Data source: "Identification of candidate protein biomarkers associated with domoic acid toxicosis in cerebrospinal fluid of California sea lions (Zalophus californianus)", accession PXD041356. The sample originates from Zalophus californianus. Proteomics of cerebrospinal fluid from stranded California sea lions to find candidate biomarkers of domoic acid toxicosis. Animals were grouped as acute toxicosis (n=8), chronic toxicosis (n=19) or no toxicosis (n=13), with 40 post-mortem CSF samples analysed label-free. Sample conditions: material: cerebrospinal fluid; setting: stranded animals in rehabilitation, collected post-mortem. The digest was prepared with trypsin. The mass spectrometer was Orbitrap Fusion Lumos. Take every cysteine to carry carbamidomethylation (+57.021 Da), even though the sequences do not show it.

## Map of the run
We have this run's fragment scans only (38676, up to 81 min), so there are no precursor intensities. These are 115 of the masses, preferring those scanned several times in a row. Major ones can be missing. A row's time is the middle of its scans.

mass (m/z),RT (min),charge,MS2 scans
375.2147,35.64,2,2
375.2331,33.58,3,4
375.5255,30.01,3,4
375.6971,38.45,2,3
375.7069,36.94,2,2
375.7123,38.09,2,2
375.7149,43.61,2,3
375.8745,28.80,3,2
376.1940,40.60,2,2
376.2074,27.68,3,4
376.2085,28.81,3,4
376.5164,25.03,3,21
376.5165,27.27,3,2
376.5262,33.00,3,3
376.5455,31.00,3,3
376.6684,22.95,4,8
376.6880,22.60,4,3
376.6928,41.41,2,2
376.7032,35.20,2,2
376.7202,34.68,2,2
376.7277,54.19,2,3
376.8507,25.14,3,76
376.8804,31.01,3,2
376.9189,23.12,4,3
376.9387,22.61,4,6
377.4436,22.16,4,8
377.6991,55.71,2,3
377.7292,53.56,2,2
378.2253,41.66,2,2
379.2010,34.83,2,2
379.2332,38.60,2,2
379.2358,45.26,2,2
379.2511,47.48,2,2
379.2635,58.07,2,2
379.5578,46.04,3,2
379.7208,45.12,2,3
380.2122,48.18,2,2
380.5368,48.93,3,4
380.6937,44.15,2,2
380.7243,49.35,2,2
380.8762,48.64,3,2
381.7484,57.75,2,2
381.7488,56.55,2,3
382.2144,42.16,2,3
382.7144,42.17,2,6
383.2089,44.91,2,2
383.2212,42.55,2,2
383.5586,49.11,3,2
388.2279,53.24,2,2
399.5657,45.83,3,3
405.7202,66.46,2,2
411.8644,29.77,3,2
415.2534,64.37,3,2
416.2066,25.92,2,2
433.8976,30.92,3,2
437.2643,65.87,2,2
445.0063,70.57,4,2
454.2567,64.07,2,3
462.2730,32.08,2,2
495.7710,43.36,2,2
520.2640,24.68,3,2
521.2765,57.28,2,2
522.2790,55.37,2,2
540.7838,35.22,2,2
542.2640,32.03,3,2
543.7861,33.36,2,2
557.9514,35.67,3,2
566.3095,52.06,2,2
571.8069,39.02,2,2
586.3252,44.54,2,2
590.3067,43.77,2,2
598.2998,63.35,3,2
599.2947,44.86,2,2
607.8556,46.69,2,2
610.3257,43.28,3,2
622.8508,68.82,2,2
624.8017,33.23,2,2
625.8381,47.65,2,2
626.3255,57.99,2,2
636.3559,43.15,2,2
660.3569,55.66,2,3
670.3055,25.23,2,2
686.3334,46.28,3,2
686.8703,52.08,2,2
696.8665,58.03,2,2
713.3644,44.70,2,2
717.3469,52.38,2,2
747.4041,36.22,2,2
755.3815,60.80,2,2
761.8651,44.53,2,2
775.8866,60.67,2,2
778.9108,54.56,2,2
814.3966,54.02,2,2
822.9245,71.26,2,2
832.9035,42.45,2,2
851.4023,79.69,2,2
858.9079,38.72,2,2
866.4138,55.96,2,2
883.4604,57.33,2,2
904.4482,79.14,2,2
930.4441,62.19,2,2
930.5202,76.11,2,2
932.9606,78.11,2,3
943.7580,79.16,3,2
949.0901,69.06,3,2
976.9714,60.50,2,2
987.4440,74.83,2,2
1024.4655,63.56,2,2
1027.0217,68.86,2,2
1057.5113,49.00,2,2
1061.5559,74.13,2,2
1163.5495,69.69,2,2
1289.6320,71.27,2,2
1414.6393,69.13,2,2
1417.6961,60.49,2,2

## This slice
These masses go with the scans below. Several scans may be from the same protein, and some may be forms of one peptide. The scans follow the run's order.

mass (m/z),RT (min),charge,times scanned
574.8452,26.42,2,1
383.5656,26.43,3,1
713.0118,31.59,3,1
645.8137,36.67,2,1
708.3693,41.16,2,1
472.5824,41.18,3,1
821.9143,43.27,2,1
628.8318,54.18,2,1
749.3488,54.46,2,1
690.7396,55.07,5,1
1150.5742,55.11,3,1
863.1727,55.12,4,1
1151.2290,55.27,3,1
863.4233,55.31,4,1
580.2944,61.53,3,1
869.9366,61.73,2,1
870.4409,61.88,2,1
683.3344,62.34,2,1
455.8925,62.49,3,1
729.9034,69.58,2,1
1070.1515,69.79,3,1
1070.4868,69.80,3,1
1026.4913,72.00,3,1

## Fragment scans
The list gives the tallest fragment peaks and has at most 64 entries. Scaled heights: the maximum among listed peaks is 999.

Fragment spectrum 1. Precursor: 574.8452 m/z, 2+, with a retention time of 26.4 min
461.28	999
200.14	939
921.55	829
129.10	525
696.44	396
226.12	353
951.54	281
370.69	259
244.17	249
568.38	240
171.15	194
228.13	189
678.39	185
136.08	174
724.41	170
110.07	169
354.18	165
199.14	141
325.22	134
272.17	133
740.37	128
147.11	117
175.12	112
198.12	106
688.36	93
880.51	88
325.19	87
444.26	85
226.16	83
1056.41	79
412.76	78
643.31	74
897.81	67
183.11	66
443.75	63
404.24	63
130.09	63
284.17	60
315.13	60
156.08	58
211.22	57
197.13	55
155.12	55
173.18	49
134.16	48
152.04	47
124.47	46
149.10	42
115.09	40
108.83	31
Peak assignments: y1 +K = 147.11, y2 +P = 244.17, y5 +PVK = 568.38, y7 +GA = 696.44, y8^2 +Q = 412.76, y9 +P = 921.55, y9^2 = 461.28, b2 +NI = 228.13, b3 +P = 325.19, y1-18 = 129.10, y1-17 = 130.09, y2-18 = 226.16, y8-17^2 = 404.24, b9-18^2 = 444.26, a2 = 200.14, internal PV = 197.13, internal PQ-28 = 198.12, internal PQ = 226.12, internal PVK = 325.22, internal PQGA = 354.18
Match: NIPQGAPVKPK
Posterior probability: 0.99

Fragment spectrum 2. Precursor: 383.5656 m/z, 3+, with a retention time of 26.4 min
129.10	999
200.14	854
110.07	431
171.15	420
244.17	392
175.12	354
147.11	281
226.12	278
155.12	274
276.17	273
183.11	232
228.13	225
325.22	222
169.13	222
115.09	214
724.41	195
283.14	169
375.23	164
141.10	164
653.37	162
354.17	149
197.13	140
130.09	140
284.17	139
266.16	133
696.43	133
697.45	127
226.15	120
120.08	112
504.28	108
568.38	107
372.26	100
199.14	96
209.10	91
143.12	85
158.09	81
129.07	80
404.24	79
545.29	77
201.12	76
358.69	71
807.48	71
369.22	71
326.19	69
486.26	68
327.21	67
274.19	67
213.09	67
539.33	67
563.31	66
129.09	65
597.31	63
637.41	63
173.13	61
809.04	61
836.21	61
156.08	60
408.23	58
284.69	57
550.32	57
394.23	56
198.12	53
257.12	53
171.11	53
The same neutral mass as scan 1, in a different charge state and at about the same time. The peaks in common include that scan's b2, y1, y2, y5 and y7.
Peak assignments: y1 +K = 147.11, y2 +P = 244.17, y3 +K = 372.26, y5 +PV = 568.38, y5^2 = 284.69, y7 +GA = 696.43, b2 +NI = 228.13, y1-18 = 129.10, y1-17 = 130.09, y2-18 = 226.15, y8-17 = 807.48, y8-17^2 = 404.24, a2 = 200.14, internal GAP = 226.12, internal QGA = 257.12, internal PQG = 283.14, internal PVK = 325.22, internal PQGA = 354.17
Match: NIPQGAPVKPK
Posterior probability: 0.99

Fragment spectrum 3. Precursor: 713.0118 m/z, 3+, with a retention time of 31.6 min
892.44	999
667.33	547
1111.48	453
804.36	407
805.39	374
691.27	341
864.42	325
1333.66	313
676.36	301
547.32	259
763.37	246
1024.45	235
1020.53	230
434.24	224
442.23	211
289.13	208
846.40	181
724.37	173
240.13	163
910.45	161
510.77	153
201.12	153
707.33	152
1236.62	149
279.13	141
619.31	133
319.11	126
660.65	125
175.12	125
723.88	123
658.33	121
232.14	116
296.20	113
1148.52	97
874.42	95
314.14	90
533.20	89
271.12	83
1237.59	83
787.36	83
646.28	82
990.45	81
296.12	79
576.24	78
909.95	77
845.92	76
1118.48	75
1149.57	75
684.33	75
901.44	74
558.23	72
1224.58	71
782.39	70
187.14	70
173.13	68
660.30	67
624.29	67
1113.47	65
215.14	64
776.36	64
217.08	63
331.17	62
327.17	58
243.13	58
Peak assignments: y1 +R = 175.12, y2 +G = 232.14, y4 +TT = 434.24, y5 +I = 547.32, y6 +E = 676.36, y7 +E = 805.39, y8 +S = 892.44, y9 +K = 1020.53, y9^2 = 510.77, y10 +E = 1149.57, y11 +S = 1236.62, y12 +P = 1333.66, y12^2 = 667.33, y13^2 +I = 723.88, y15^2 +ED = 845.92, y16^2 +K = 909.95, b3 +SAC = 319.11, b5 +KE = 576.24, b6 +D = 691.27, b7 +I = 804.36, y8-18 = 874.42, y12-18^2 = 658.33, y16-17^2 = 901.44, b5-18 = 558.23, a7 = 776.36, prec-17^3 = 707.33, internal IT-28 = 187.14, internal IT = 215.14, internal SE = 217.08, internal EI = 243.13, internal CK = 289.13, internal PSE-18 = 296.12, internal PSE = 314.14, internal PSEK = 442.23, internal CKED = 533.20, y13^2 iso1 = 724.37, y16^2 iso1 = 910.45
Match: SACKEDIPSEKSEEITTGR
Posterior probability: 0.99

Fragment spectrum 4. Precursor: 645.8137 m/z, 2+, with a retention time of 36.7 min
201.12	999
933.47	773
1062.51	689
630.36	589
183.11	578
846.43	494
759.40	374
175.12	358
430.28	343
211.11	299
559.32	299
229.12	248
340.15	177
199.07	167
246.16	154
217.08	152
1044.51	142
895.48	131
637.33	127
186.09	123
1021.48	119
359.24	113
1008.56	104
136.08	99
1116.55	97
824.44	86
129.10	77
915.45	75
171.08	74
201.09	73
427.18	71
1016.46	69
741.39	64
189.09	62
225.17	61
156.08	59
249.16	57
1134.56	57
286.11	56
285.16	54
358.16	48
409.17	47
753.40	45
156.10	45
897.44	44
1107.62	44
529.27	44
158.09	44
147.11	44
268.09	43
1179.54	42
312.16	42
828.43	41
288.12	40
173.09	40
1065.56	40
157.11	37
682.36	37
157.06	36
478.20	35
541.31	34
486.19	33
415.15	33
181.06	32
Peak assignments: y1 +R = 175.12, y2 +A = 246.16, y3 +L = 359.24, y4 +A = 430.28, y5 +E = 559.32, y6 +A = 630.36, y7 +E = 759.40, y8 +S = 846.43, y9 +S = 933.47, y10 +E = 1062.51, b2 +EV = 229.12, b3 +E = 358.16, y1-18 = 157.11, y1-17 = 158.09, y5-18 = 541.31, y7-18 = 741.39, y8-18 = 828.43, y9-18 = 915.45, y10-18 = 1044.51, b2-18 = 211.11, b3-18 = 340.15, b4-18 = 427.18, a2 = 201.12, internal EA-28 = 173.09, internal ES-28 = 189.09, internal ES-18 = 199.07, internal EA = 201.09, internal ES = 217.08, internal SEA = 288.12
Match: EVESSEAEALAR
Posterior probability: 0.99

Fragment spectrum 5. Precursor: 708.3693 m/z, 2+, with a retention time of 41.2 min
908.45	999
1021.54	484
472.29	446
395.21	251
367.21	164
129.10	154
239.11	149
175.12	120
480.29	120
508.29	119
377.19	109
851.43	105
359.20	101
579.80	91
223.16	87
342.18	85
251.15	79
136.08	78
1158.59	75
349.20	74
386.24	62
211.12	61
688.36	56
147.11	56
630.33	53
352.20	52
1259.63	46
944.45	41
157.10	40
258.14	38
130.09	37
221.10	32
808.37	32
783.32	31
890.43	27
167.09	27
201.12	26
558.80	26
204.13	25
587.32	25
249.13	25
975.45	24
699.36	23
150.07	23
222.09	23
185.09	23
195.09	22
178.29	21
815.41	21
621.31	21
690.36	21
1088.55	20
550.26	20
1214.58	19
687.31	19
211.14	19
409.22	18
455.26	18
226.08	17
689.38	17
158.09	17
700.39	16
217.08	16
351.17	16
Peak assignments: y1 +R = 175.12, y3 +PS = 359.20, y4 +L = 472.29, y5 +D = 587.32, y6 +T = 688.36, y7 +Y = 851.43, y8 +G = 908.45, y9 +I = 1021.54, y10 +H = 1158.59, y10^2 = 579.80, y11 +T = 1259.63, y11^2 = 630.33, b2 +GV = 157.10, b3 +T = 258.14, b4 +H = 395.21, b5 +I = 508.29, b9 = 944.45, b12^2 +LPS = 621.31, y1-17 = 158.09, y3-17 = 342.18, y4-17 = 455.26, y8-18 = 890.43, b4-18 = 377.19, a2 = 129.10, a4 = 367.21, a5 = 480.29, prec-18^2 = 699.36, internal PS = 185.09, internal VT = 201.12, internal TH-28 = 211.12, internal TD = 217.08, internal TH-18 = 221.10, internal HI-28 = 223.16, internal TH = 239.11, internal HI = 251.15, internal THI = 352.20, internal THIG = 409.22, imm(Y) = 136.08
Match: GVTHIGYTDLPSR
Posterior probability: 0.99

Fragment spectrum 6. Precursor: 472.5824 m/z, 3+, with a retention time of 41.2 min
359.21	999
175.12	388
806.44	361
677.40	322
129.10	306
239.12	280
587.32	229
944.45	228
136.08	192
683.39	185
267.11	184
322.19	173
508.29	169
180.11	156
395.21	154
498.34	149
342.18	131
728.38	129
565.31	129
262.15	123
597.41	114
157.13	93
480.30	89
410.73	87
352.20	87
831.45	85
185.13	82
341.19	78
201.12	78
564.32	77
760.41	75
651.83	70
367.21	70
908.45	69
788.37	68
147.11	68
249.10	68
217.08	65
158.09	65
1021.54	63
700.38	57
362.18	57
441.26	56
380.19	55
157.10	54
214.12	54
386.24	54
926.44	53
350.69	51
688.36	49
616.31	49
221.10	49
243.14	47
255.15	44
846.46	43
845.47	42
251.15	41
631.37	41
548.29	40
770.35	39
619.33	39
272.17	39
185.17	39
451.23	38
Same neutral mass as scan 5, at another charge and at about the same time. Recurring here: that scan's b5, b9, y1, y3, y5, y6, y8 and y9.
Peak assignments: y1 +R = 175.12, y2 +S = 262.15, y3 +P = 359.21, y3^2 = 180.11, y5 +DL = 587.32, y6 +T = 688.36, y8 +GY = 908.45, y9 +I = 1021.54, b2 +GV = 157.10, b4 +TH = 395.21, b5 +I = 508.29, b6 +G = 565.31, b7 +Y = 728.38, b9 +TD = 944.45, y1-17 = 158.09, y3-18 = 341.19, y3-17 = 342.18, b9-18 = 926.44, a2 = 129.10, a4 = 367.21, a5 = 480.30, a7 = 700.38, internal VT = 201.12, internal TD = 217.08, internal TH-18 = 221.10, internal TH = 239.12, internal HI = 251.15, internal THI = 352.20, imm(Y) = 136.08
Match: GVTHIGYTDLPSR
Posterior probability: 0.99

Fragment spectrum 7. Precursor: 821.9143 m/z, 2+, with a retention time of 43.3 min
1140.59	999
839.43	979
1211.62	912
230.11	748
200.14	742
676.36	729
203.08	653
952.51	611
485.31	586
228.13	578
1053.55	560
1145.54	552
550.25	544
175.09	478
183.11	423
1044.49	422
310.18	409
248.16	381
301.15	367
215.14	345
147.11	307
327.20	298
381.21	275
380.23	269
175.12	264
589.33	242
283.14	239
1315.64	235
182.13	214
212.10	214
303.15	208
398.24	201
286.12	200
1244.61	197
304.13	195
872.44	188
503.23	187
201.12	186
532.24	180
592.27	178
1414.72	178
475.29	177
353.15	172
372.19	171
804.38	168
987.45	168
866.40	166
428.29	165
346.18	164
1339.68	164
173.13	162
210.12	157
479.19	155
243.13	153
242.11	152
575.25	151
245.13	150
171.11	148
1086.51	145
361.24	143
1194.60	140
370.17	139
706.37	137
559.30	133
Peak assignments: y1 +K = 147.11, y2 +T = 248.16, y3 +I = 361.24, y4 +N = 475.29, y5 +N = 589.33, y6 +S = 676.36, y7 +Y = 839.43, y8 +L = 952.51, y9 +T = 1053.55, y10 +S = 1140.59, y11 +A = 1211.62, y12 +Q = 1339.68, b2 +MA = 203.08, b3 +T = 304.13, b5 +QA = 503.23, y11-17 = 1194.60, b3-18 = 286.12, a2 = 175.09, internal NI-28 = 200.14, internal TQ-18 = 212.10, internal TL = 215.14, internal NI = 228.13, internal TQ = 230.11, internal ATQ-18 = 283.14, internal ATQ = 301.15, internal ATQA = 372.19, internal YSNN = 479.19
Match: MATQASTLYSNNITK
Posterior probability: 0.99

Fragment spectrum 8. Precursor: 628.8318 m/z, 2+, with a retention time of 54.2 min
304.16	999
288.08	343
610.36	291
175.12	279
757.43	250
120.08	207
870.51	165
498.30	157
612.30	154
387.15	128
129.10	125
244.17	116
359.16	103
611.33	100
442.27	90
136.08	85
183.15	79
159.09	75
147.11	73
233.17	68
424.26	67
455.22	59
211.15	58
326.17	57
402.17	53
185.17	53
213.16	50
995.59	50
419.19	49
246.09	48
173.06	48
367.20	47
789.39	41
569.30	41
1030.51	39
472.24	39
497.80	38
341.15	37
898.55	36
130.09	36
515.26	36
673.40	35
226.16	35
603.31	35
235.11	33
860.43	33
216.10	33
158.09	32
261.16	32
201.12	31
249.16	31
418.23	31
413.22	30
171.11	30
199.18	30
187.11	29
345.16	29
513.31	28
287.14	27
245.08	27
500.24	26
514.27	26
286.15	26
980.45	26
Peak assignments: y1 +K = 147.11, y2 +P = 244.17, y4 +PT = 442.27, y5 +A = 513.31, y6 +P = 610.36, y7 +F = 757.43, y8 +I = 870.51, b2 +DG = 173.06, b3 +D = 288.08, b4 +V = 387.15, b5 +I = 500.24, y1-18 = 129.10, y1-17 = 130.09, y2-18 = 226.16, y4-18 = 424.26, a4 = 359.16, a5 = 472.24, internal PAPT = 367.20, internal FPAP = 413.22, imm(F) = 120.08
Match: DGDVIFPAPTPK
Posterior probability: 0.99

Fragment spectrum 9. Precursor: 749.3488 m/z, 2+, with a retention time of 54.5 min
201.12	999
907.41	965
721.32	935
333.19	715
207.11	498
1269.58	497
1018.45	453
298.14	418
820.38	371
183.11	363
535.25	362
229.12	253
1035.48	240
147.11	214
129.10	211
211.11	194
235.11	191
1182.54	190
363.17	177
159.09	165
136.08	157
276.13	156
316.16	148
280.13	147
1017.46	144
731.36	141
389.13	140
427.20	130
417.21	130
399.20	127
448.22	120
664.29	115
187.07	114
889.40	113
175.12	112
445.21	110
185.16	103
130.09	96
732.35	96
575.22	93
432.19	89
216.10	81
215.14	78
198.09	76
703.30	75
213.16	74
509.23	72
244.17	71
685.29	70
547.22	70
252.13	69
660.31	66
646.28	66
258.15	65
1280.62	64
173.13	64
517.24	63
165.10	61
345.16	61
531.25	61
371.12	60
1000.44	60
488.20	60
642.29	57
Peak assignments: y1 +K = 147.11, y2 +W = 333.19, y3 +D = 448.22, y4 +S = 535.25, y5 +E = 664.29, y6 +G = 721.32, y7 +V = 820.38, y8 +S = 907.41, y9 +Q = 1035.48, y10 +F = 1182.54, y11 +S = 1269.58, b2 +EV = 229.12, y1-18 = 129.10, y1-17 = 130.09, y4-18 = 517.24, y5-18 = 646.28, y6-18 = 703.30, y8-18 = 889.40, y9-18 = 1017.46, y9-17 = 1018.45, y9-18^2 = 509.23, b2-18 = 211.11, b3-18 = 298.14, b4-18 = 445.21, a2 = 201.12, internal GE = 187.07, internal QS-18 = 198.09, internal SF-28 = 207.11, internal QS = 216.10, internal SF = 235.11, internal FQ = 276.13, internal SFQ-18 = 345.16, internal SFQ = 363.17, internal GESD = 389.13, imm(W) = 159.09
Match: EVSFQSVGESDWK
Posterior probability: 0.99

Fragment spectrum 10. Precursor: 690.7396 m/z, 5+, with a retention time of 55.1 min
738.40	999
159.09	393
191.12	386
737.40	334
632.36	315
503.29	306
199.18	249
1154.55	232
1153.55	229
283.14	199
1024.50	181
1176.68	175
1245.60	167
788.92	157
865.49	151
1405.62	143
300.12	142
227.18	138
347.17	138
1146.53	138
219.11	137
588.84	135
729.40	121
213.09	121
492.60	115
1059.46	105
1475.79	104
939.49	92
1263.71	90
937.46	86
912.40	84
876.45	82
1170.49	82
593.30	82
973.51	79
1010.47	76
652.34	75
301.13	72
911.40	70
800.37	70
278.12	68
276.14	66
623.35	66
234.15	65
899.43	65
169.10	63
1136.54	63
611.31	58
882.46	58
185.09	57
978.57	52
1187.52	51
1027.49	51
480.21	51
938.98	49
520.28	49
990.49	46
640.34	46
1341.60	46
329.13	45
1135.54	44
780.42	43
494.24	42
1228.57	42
Peak assignments: y2 +SK = 234.15, y5 +PTA = 503.29, y6 +H = 640.34, y7 +P = 737.40, y8 +K = 865.49, y9 +I = 978.57, y11 +PT = 1176.68, y11^2 = 588.84, y12 +S = 1263.71, y12^2 = 632.36, y14 +PD = 1475.79, y14^2 = 738.40, y14^3 = 492.60, y15^2 +T = 788.92, y17^2 +NW = 938.98, b2 +AF = 219.11, b3 +Q = 347.17, b4 +F = 494.24, b10 = 1146.53, b11 +V = 1245.60, b12 +C = 1405.62, y14-18^2 = 729.40, b11-17 = 1228.57, a2 = 191.12, internal PA = 169.10, internal SP = 185.09, internal PD = 213.09, internal FQ = 276.14, internal PAN = 283.14, internal PDS = 300.12, internal NW = 301.13, internal CPA = 329.13, internal PDSPTI = 611.31, imm(W) = 159.09, y17^2 iso1 = 939.49
Match: AFQFVETHGEVCPANWTPDSPTIKPHPTASK
Posterior probability: 0.99

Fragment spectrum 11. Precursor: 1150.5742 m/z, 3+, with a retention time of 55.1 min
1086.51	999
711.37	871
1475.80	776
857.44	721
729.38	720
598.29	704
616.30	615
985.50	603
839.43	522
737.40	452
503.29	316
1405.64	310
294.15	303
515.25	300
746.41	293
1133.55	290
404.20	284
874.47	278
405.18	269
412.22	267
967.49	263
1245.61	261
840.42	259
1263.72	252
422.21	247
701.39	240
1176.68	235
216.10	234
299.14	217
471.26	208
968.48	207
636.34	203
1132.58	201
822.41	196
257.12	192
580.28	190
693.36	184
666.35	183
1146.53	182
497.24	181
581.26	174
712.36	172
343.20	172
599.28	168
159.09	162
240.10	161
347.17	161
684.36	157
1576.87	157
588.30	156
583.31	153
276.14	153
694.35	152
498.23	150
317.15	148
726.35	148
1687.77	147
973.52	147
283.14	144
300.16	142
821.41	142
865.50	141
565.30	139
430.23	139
Same neutral mass as scan 10, at another charge and at about the same time. Shared peaks include scan 10's b11, b12, y5, y7, y8, y11, y12 and y14.
Peak assignments: y5 = 503.29, y7 +PH = 737.40, y8 +K = 865.50, y11 +PTI = 1176.68, y12 +S = 1263.72, y14 +PD = 1475.80, b3 +AFQ = 347.17, b10 = 1146.53, b11 +V = 1245.61, b12 +C = 1405.64, b15 +PAN = 1687.77, internal PAN = 283.14, internal PDSPT = 498.23, imm(W) = 159.09
Match: AFQFVETHGEVCPANWTPDSPTIKPHPTASK
Posterior probability: 0.90

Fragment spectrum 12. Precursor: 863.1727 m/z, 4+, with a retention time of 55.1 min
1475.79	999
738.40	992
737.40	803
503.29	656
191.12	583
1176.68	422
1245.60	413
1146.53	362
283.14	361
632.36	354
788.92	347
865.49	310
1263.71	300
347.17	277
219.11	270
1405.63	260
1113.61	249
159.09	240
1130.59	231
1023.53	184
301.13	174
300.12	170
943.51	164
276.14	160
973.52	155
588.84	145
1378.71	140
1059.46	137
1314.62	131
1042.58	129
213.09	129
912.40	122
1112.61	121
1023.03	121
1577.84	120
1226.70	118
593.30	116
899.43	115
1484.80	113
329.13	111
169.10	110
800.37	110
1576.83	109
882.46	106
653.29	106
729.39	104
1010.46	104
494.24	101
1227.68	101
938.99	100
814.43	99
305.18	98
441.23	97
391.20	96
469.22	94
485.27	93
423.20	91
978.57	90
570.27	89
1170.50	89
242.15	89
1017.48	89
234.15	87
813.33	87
The same neutral mass as scan 10, at another charge and at about the same time. The peaks in common include that scan's y11, y11^2, y12, y12^2, y14, y14^2, y15^2 and y17^2.
Peak assignments: y2 +SK = 234.15, y3 +A = 305.18, y5 +PT = 503.29, y7 +PH = 737.40, y8 +K = 865.49, y9 +I = 978.57, y11 +PT = 1176.68, y11^2 = 588.84, y12 +S = 1263.71, y12^2 = 632.36, y14 +PD = 1475.79, y14^2 = 738.40, y15 +T = 1576.83, y15^2 = 788.92, y17^2 +NW = 938.99, y19^2 +PA = 1023.03, b2 +AF = 219.11, b3 +Q = 347.17, b4 +F = 494.24, b9 = 1017.48, b10 +E = 1146.53, b11 +V = 1245.60, b12 +C = 1405.63, y5-18 = 485.27, y14-18^2 = 729.39, a2 = 191.12, internal PA = 169.10, internal PD = 213.09, internal FQ = 276.14, internal PAN = 283.14, internal PDS = 300.12, internal NW = 301.13, internal CPA = 329.13, internal FQF = 423.20, internal PANW = 469.22, internal PANWT = 570.27, imm(W) = 159.09, y19^2 iso1 = 1023.53, y15 iso1 = 1577.84
Match: AFQFVETHGEVCPANWTPDSPTIKPHPTASK
Posterior probability: 0.99

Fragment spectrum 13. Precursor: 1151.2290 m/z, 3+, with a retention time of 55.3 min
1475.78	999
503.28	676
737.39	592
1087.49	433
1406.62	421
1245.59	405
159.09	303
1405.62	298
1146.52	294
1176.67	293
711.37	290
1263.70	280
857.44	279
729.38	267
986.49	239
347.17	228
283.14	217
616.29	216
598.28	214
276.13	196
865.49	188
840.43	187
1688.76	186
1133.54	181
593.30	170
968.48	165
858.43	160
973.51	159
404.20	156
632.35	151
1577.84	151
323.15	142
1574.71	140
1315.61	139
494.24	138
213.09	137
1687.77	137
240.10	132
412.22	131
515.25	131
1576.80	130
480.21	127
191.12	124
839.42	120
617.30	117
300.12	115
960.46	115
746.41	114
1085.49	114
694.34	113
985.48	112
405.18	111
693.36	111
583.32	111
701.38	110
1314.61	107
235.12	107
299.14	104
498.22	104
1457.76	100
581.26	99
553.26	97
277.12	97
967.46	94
Peak assignments: y5 = 503.28, y7 +PH = 737.39, y8 +K = 865.49, y11 +PTI = 1176.67, y12 +S = 1263.70, y12^2 = 632.35, y14 +PD = 1475.78, y15 +T = 1576.80, b3 +AFQ = 347.17, b4 +F = 494.24, b5 +V = 593.30, b8 +ETH = 960.46, b10 +GE = 1146.52, b11 +V = 1245.59, b12 +C = 1405.62, b15 +PAN = 1687.77, y14-18 = 1457.76, y14-18^2 = 729.38, b19-17^2 = 1085.49, a2 = 191.12, internal PD = 213.09, internal PH = 235.12, internal FQ = 276.13, internal PAN = 283.14, internal PDS = 300.12, internal PDSPT = 498.22, imm(W) = 159.09, b12 iso1 = 1406.62, b15 iso1 = 1688.76
Match: AFQFVETHGEVCPANWTPDSPTIKPHPTASK via the M+2 peak
Posterior probability: 0.75
Other possibilities: AFQFVETHGEVCPAN[Deamidated]WTPDSPTIKPHPTASK via the M+1 peak, probability 0.20
A deamidated peptide is hard to tell from a heavier isotope of the unmodified one.

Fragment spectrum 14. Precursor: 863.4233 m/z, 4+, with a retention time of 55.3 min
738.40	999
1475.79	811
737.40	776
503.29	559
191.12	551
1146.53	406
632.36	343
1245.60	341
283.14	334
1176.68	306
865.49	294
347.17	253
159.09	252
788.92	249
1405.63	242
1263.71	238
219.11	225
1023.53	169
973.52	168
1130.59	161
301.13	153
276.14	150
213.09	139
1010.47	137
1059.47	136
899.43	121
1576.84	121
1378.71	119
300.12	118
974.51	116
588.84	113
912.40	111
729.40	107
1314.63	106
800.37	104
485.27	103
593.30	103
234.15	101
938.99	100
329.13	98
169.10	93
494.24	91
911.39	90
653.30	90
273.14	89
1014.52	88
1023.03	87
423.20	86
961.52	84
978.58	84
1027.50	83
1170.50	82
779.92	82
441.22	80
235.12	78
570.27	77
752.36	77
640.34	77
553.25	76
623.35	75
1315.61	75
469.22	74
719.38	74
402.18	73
Peak assignments: y2 +SK = 234.15, y5 +PTA = 503.29, y6 +H = 640.34, y7 +P = 737.40, y8 +K = 865.49, y9 +I = 978.58, y11 +PT = 1176.68, y11^2 = 588.84, y12 +S = 1263.71, y12^2 = 632.36, y14 +PD = 1475.79, y14^2 = 738.40, y15 +T = 1576.84, y15^2 = 788.92, y17^2 +NW = 938.99, y18^2 +A = 974.51, y19^2 +P = 1023.03, b2 +AF = 219.11, b3 +Q = 347.17, b4 +F = 494.24, b10 = 1146.53, b11 +V = 1245.60, b12 +C = 1405.63, y5-18 = 485.27, y7-18 = 719.38, y12-18^2 = 623.35, y14-18^2 = 729.40, y15-18^2 = 779.92, y19-17^2 = 1014.52, a2 = 191.12, internal PA = 169.10, internal PD = 213.09, internal PH = 235.12, internal NW-28 = 273.14, internal FQ = 276.14, internal PAN = 283.14, internal PDS = 300.12, internal NW = 301.13, internal CPA = 329.13, internal NWT = 402.18, internal FQF = 423.20, internal PANW = 469.22, internal PANWT = 570.27, imm(W) = 159.09, y19^2 iso1 = 1023.53
Match: AFQFVETHGEVCPANWTPDSPTIKPHPTASK via the M+1 peak
Posterior probability: 0.99

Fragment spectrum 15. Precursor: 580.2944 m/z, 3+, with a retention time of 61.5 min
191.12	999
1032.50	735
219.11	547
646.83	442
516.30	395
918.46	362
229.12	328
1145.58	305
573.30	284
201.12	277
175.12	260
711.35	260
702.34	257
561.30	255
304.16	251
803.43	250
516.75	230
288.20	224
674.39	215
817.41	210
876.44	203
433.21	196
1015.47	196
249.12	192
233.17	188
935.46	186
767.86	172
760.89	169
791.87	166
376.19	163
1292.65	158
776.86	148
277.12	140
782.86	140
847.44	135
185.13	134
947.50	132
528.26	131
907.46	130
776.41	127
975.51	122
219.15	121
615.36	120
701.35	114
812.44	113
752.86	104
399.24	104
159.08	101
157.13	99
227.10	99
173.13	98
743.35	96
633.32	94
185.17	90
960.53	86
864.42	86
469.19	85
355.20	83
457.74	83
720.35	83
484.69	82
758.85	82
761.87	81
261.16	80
Peak assignments: y1 +R = 175.12, y2 +E = 304.16, y3 +E = 433.21, y4 +K = 561.30, y5 +I = 674.39, y6 +E = 803.43, y7 +D = 918.46, y8 +N = 1032.50, y8^2 = 516.75, y9 +L = 1145.58, y9^2 = 573.30, y10 +F = 1292.65, y10^2 = 646.83, y11^2 +E = 711.35, y12^2 +V = 760.89, b2 +AF = 219.11, y8-17 = 1015.47, y11-18^2 = 702.34, a2 = 191.12, internal VE-28 = 201.12, internal VE = 229.12, internal FL-28 = 233.17, internal EF-28 = 249.12, internal FL = 261.16, internal EF = 277.12, internal FVE = 376.19
Match: AFVEFLNDEIKEER
Posterior probability: 0.99

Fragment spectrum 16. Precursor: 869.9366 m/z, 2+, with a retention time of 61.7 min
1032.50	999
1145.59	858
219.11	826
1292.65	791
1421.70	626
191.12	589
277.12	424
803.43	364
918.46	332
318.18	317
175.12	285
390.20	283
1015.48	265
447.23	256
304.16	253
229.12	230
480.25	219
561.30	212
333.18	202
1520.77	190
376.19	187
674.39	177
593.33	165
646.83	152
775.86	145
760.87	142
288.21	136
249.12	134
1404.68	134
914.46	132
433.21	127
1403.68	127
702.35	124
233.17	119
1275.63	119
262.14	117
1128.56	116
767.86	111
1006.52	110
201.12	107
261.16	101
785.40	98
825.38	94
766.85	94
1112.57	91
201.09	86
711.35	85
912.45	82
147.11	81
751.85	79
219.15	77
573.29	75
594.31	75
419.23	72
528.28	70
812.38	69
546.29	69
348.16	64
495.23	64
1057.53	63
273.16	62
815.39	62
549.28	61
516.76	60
Same neutral mass as scan 15, at another charge and at about the same time. The peaks in common include scan 15's y7, y8, y8^2, y9, y9^2, y10, y10^2 and y11^2.
Peak assignments: y1 +R = 175.12, y2 +E = 304.16, y3 +E = 433.21, y4 +K = 561.30, y5 +I = 674.39, y6 +E = 803.43, y7 +D = 918.46, y8 +N = 1032.50, y8^2 = 516.76, y9 +L = 1145.59, y9^2 = 573.29, y10 +F = 1292.65, y10^2 = 646.83, y11 +E = 1421.70, y11^2 = 711.35, y12 +V = 1520.77, b2 +AF = 219.11, b3 +V = 318.18, b4 +E = 447.23, y8-17 = 1015.48, y9-17 = 1128.56, y10-17 = 1275.63, y11-18 = 1403.68, y11-17 = 1404.68, y11-18^2 = 702.35, a2 = 191.12, a4 = 419.23, internal VE-28 = 201.12, internal VE = 229.12, internal FL-28 = 233.17, internal EF-28 = 249.12, internal FL = 261.16, internal EF = 277.12, internal FVE = 376.19, internal EFL = 390.20
Match: AFVEFLNDEIKEER
Posterior probability: 0.99

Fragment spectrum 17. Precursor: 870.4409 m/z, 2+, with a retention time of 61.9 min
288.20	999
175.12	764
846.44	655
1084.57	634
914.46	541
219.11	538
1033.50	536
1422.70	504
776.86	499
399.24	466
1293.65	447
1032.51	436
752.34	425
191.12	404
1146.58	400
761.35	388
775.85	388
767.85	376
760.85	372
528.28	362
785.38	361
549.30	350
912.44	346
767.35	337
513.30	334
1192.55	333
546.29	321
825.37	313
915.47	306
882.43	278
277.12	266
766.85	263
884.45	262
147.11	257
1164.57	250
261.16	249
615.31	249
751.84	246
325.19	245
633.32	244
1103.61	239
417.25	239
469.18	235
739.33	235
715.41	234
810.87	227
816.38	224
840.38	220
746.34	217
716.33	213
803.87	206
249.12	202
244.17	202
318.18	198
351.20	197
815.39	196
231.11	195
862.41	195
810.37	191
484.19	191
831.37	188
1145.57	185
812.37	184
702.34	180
Peak assignments: y1 +R = 175.12, y9 = 1145.57, b2 +AF = 219.11, b3 +V = 318.18, y11-18^2 = 702.34, a2 = 191.12, y9 iso1 = 1146.58
Match: AFVEFLNDEIKEER via the M+1 peak
Posterior probability: 0.60

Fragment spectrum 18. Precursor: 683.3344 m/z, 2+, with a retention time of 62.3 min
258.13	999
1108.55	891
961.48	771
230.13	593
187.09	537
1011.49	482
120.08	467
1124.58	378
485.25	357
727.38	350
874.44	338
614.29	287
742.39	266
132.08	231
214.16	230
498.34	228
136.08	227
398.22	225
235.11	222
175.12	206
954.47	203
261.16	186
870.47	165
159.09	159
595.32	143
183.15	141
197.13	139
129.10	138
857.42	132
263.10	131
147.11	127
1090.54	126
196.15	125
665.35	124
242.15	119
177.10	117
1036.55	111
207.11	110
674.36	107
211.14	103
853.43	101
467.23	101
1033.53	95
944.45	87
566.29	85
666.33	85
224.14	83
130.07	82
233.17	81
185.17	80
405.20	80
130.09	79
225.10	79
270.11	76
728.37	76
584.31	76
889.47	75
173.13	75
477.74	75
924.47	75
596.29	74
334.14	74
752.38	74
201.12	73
Peak assignments: y1 +K = 147.11, y2 +N = 261.16, y3 +H = 398.22, y4 +S = 485.25, y5 +E = 614.29, y6 +L = 727.38, y7 +F = 874.44, y8 +S = 961.48, y9 +F = 1108.55, b2 +AW = 258.13, b3 +F = 405.20, b6 +SFL = 752.38, y1-18 = 129.10, y1-17 = 130.09, y7-17 = 857.42, y8-17 = 944.45, y9-18 = 1090.54, a2 = 230.13, internal FS-28 = 207.11, internal SH = 225.10, internal FS = 235.11, imm(F) = 120.08, imm(W) = 159.09
Match: AWFSFLESHNK
Posterior probability: 0.99
Probable second peptide in the scan: QLLGPDFGYVTR, 2+, precursor 683.36. Ions: y1 = 175.12, b2 = 242.15, y5 = 595.32, y6 = 742.39, y8 = 954.47, y9 = 1011.49, y10 = 1124.58

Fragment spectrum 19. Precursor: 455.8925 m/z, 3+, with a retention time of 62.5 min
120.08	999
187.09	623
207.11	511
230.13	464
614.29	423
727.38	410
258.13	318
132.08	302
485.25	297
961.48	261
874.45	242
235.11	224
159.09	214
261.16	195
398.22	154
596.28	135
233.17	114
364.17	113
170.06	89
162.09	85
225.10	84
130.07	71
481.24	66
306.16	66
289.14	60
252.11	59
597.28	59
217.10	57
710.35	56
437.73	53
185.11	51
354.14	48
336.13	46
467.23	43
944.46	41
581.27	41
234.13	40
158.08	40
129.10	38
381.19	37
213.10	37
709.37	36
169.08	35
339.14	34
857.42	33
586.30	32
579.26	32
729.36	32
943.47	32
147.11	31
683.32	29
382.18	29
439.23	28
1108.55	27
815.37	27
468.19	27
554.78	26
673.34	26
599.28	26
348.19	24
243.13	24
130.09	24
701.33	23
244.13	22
Same neutral mass as scan 18, at another charge and at about the same time. Recurring here: that scan's y2, y3, y4, y5, y6, y7, y8 and y9.
Peak assignments: y1 +K = 147.11, y2 +N = 261.16, y3 +H = 398.22, y4 +S = 485.25, y5 +E = 614.29, y6 +L = 727.38, y7 +F = 874.45, y7^2 = 437.73, y8 +S = 961.48, y8^2 = 481.24, y9 +F = 1108.55, y9^2 = 554.78, b2 +AW = 258.13, y1-18 = 129.10, y1-17 = 130.09, y2-17 = 244.13, y3-17 = 381.19, y5-18 = 596.28, y6-18 = 709.37, y6-17 = 710.35, y7-17 = 857.42, y8-18 = 943.47, y8-17 = 944.46, a2 = 230.13, internal FS-28 = 207.11, internal FS-18 = 217.10, internal SH = 225.10, internal FS = 235.11, internal LE = 243.13, internal HN = 252.11, internal ESH-18 = 336.13, internal SHN = 339.14, internal SFL = 348.19, internal ESH = 354.14, internal FSF-18 = 364.17, internal FSF = 382.18, internal ESHN = 468.19, imm(F) = 120.08, imm(W) = 159.09
Match: AWFSFLESHNK
Posterior probability: 0.99

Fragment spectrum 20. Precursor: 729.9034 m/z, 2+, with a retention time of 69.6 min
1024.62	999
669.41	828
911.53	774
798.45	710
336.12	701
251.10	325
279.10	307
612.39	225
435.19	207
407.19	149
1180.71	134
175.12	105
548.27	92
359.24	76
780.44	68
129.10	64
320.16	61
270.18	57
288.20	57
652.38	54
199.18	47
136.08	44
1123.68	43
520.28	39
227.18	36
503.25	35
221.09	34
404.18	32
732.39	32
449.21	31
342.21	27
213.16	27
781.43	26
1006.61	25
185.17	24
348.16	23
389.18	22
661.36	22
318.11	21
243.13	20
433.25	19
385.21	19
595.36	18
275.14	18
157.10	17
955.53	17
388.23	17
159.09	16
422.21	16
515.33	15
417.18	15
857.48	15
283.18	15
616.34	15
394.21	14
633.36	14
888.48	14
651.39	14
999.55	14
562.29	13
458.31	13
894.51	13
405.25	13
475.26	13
Peak assignments: y1 +R = 175.12, y2 +L = 288.20, y3 +A = 359.24, y4 +V = 458.31, y5 +G = 515.33, y6 +P = 612.39, y7 +G = 669.41, y8 +E = 798.45, y9 +L = 911.53, y10 +L = 1024.62, y11 +V = 1123.68, y12 +G = 1180.71, b2 +DY = 279.10, b3 +G = 336.12, b4 +V = 435.19, b5 +L = 548.27, b6 +L = 661.36, y6-17 = 595.36, y7-17 = 652.38, y8-18 = 780.44, y8-17 = 781.43, y9-17 = 894.51, y10-18 = 1006.61, b3-18 = 318.11, b4-18 = 417.18, a2 = 251.10, a4 = 407.19, a5 = 520.28, a6 = 633.36, internal GV-28 = 129.10, internal GV = 157.10, internal VL-28 = 185.17, internal LL-28 = 199.18, internal VL = 213.16, internal YG = 221.09, internal LL = 227.18, internal LE = 243.13, internal GVL = 270.18, internal YGV = 320.16, internal YGVL = 433.25, imm(Y) = 136.08
Match: DYGVLLEGPGVALR
Posterior probability: 0.99

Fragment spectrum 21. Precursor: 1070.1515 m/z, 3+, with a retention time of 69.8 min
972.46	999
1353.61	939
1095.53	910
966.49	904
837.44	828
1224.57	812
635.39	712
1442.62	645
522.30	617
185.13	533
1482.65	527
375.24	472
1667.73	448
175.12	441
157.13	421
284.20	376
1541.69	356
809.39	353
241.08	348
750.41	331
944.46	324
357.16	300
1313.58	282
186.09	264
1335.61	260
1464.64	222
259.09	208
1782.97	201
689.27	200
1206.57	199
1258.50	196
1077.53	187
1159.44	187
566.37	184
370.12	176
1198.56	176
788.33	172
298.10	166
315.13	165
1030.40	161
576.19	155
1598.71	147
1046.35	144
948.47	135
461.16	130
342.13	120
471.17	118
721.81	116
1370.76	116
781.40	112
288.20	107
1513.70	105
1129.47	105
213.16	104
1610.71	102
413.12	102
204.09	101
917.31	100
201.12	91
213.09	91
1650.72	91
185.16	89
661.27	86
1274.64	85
Peak assignments: y1 +R = 175.12, y2 +I = 288.20, y3 +S = 375.24, y4 +F = 522.30, y5 +I = 635.39, y6 +D = 750.41, y7 +S = 837.44, y8 +E = 966.49, y9 +E = 1095.53, y10 +E = 1224.57, y11 +E = 1353.61, y12 +E = 1482.65, y13 +Q = 1610.71, y14 +G = 1667.73, b2 +AL = 185.13, b3 +V = 284.20, b7 = 809.39, b8 +Y = 972.46, b10 +PE = 1198.56, b11 +D = 1313.58, b12 +E = 1442.62, b12^2 = 721.81, b13 +V = 1541.69, b14 +G = 1598.71, y9-18 = 1077.53, y10-18 = 1206.57, y11-18 = 1335.61, y12-18 = 1464.64, y14-17 = 1650.72, a2 = 157.13, a7 = 781.40, a8 = 944.46, a13 = 1513.70, internal LV-28 = 185.16, internal GQ = 186.09, internal SI = 201.12, internal LV = 213.16, internal EE-18 = 241.08, internal EE = 259.09, internal GQE = 315.13, internal PED = 342.13, internal DCH = 413.12, internal CHY = 461.16, internal PEDE = 471.17, internal DCHY = 576.19
Match: ALVLDCHYPEDEVGQEEEEESDIFSIR
Posterior probability: 0.99

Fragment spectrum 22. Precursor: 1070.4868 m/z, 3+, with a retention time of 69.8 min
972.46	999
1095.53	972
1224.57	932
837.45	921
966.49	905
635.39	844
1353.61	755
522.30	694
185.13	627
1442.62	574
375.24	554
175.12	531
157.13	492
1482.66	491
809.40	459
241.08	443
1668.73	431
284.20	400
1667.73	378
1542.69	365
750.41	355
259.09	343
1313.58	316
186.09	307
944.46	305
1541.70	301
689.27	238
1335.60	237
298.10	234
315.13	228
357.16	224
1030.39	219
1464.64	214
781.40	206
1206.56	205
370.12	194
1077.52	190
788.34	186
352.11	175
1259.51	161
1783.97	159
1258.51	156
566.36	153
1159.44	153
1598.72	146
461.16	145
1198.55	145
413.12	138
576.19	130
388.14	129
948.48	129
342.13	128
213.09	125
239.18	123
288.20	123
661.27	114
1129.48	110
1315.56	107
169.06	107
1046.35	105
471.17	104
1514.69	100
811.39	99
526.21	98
Peak assignments: y1 +R = 175.12, y2 +I = 288.20, y3 +S = 375.24, y4 +F = 522.30, y5 +I = 635.39, y6 +D = 750.41, y7 +S = 837.45, y8 +E = 966.49, y9 +E = 1095.53, y10 +E = 1224.57, y11 +E = 1353.61, y12 +E = 1482.66, y14 +GQ = 1667.73, b2 +AL = 185.13, b3 +V = 284.20, b7 = 809.40, b8 +Y = 972.46, b10 +PE = 1198.55, b11 +D = 1313.58, b12 +E = 1442.62, b13 +V = 1541.70, b14 +G = 1598.72, y8-18 = 948.48, y9-18 = 1077.52, y10-18 = 1206.56, y11-18 = 1335.60, y12-18 = 1464.64, a2 = 157.13, a7 = 781.40, a8 = 944.46, internal GQ = 186.09, internal EE-18 = 241.08, internal EE = 259.09, internal GQE = 315.13, internal PED = 342.13, internal EEE-18 = 370.12, internal EEE = 388.14, internal DCH = 413.12, internal CHY = 461.16, internal PEDE = 471.17, internal LDCH = 526.21, internal DCHY = 576.19, b13 iso1 = 1542.69, y14 iso1 = 1668.73
Match: ALVLDCHYPEDEVGQEEEEESDIFSIR via the M+1 peak
Posterior probability: 0.99

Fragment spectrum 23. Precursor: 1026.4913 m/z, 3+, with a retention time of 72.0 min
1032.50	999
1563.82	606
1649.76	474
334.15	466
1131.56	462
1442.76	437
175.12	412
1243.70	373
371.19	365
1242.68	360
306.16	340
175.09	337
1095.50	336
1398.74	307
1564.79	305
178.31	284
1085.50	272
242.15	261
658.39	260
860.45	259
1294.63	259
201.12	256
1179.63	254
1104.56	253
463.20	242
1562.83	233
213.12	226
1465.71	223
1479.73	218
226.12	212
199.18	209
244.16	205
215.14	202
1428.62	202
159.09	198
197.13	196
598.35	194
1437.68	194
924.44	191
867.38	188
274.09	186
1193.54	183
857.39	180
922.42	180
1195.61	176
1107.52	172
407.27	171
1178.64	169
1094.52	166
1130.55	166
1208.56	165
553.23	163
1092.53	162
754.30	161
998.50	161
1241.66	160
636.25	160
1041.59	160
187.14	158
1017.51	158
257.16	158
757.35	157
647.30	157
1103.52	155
Peak assignments: -
Match: no reliable match

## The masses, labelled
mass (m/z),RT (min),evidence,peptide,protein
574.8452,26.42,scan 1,NIPQGAPVKPK,NNT
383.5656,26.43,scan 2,NIPQGAPVKPK,NNT
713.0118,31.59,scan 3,SACKEDIPSEKSEEITTGR,PEA15
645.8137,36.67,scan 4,EVESSEAEALAR,DIRAS2
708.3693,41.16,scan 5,GVTHIGYTDLPSR,NNT
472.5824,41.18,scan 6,GVTHIGYTDLPSR,NNT
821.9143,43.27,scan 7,MATQASTLYSNNITK,NNT
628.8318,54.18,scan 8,DGDVIFPAPTPK,NNT
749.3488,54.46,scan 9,EVSFQSVGESDWK,"Complement component 1 Q subcomponent-binding protein, mitochondrial (A0A6J2AZV3)"
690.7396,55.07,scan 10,AFQFVETHGEVCPANWTPDSPTIKPHPTASK,PRDX3
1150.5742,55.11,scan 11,AFQFVETHGEVCPANWTPDSPTIKPHPTASK,PRDX3
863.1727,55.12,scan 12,AFQFVETHGEVCPANWTPDSPTIKPHPTASK,PRDX3
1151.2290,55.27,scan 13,AFQFVETHGEVCPANWTPDSPTIKPHPTASK via the M+2 peak (uncertain),PRDX3
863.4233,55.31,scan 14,AFQFVETHGEVCPANWTPDSPTIKPHPTASK via the M+1 peak,PRDX3
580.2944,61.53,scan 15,AFVEFLNDEIKEER,"Complement component 1 Q subcomponent-binding protein, mitochondrial (A0A6J2AZV3)"
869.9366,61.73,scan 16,AFVEFLNDEIKEER,"Complement component 1 Q subcomponent-binding protein, mitochondrial (A0A6J2AZV3)"
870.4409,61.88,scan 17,AFVEFLNDEIKEER via the M+1 peak (uncertain),"Complement component 1 Q subcomponent-binding protein, mitochondrial (A0A6J2AZV3), if the peptide is right"
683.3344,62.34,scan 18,AWFSFLESHNK,PEA15
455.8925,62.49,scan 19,AWFSFLESHNK,PEA15
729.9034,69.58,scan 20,DYGVLLEGPGVALR,PRDX3
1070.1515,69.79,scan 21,ALVLDCHYPEDEVGQEEEEESDIFSIR,"Complement component 1 Q subcomponent-binding protein, mitochondrial (A0A6J2AZV3)"
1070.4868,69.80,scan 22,ALVLDCHYPEDEVGQEEEEESDIFSIR via the M+1 peak,"Complement component 1 Q subcomponent-binding protein, mitochondrial (A0A6J2AZV3)"
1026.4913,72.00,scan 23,unassigned,-

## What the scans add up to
- Scans 1, 2, 5, 6, 7 and 8: 4 peptides of NAD(P) transhydrogenase, mitochondrial (NNT, A0A6J2E2M8). These scans cover residues 367-394 and 431-453 of its 1086 residues.
- Scans 3, 18 and 19: 2 peptides of Astrocytic phosphoprotein PEA-15 (PEA15, A0A6J2EEJ4). These scans cover residues 25-54 of its 130 residues.
- Scans 9, 15, 16, 21 and 22: 3 peptides of Complement component 1 Q subcomponent-binding protein, mitochondrial (LOC113908288, A0A6J2AZV3). These scans cover residues 72-85 and 171-210 of its 272 residues. Scan 17 may belong here too.
- Scans 10, 11, 12, 13, 14 and 20: 2 peptides of Thioredoxin-dependent peroxide reductase, mitochondrial (PRDX3, A0A6J2DF45). These scans cover residues 177-190 and 224-254 of its 262 residues.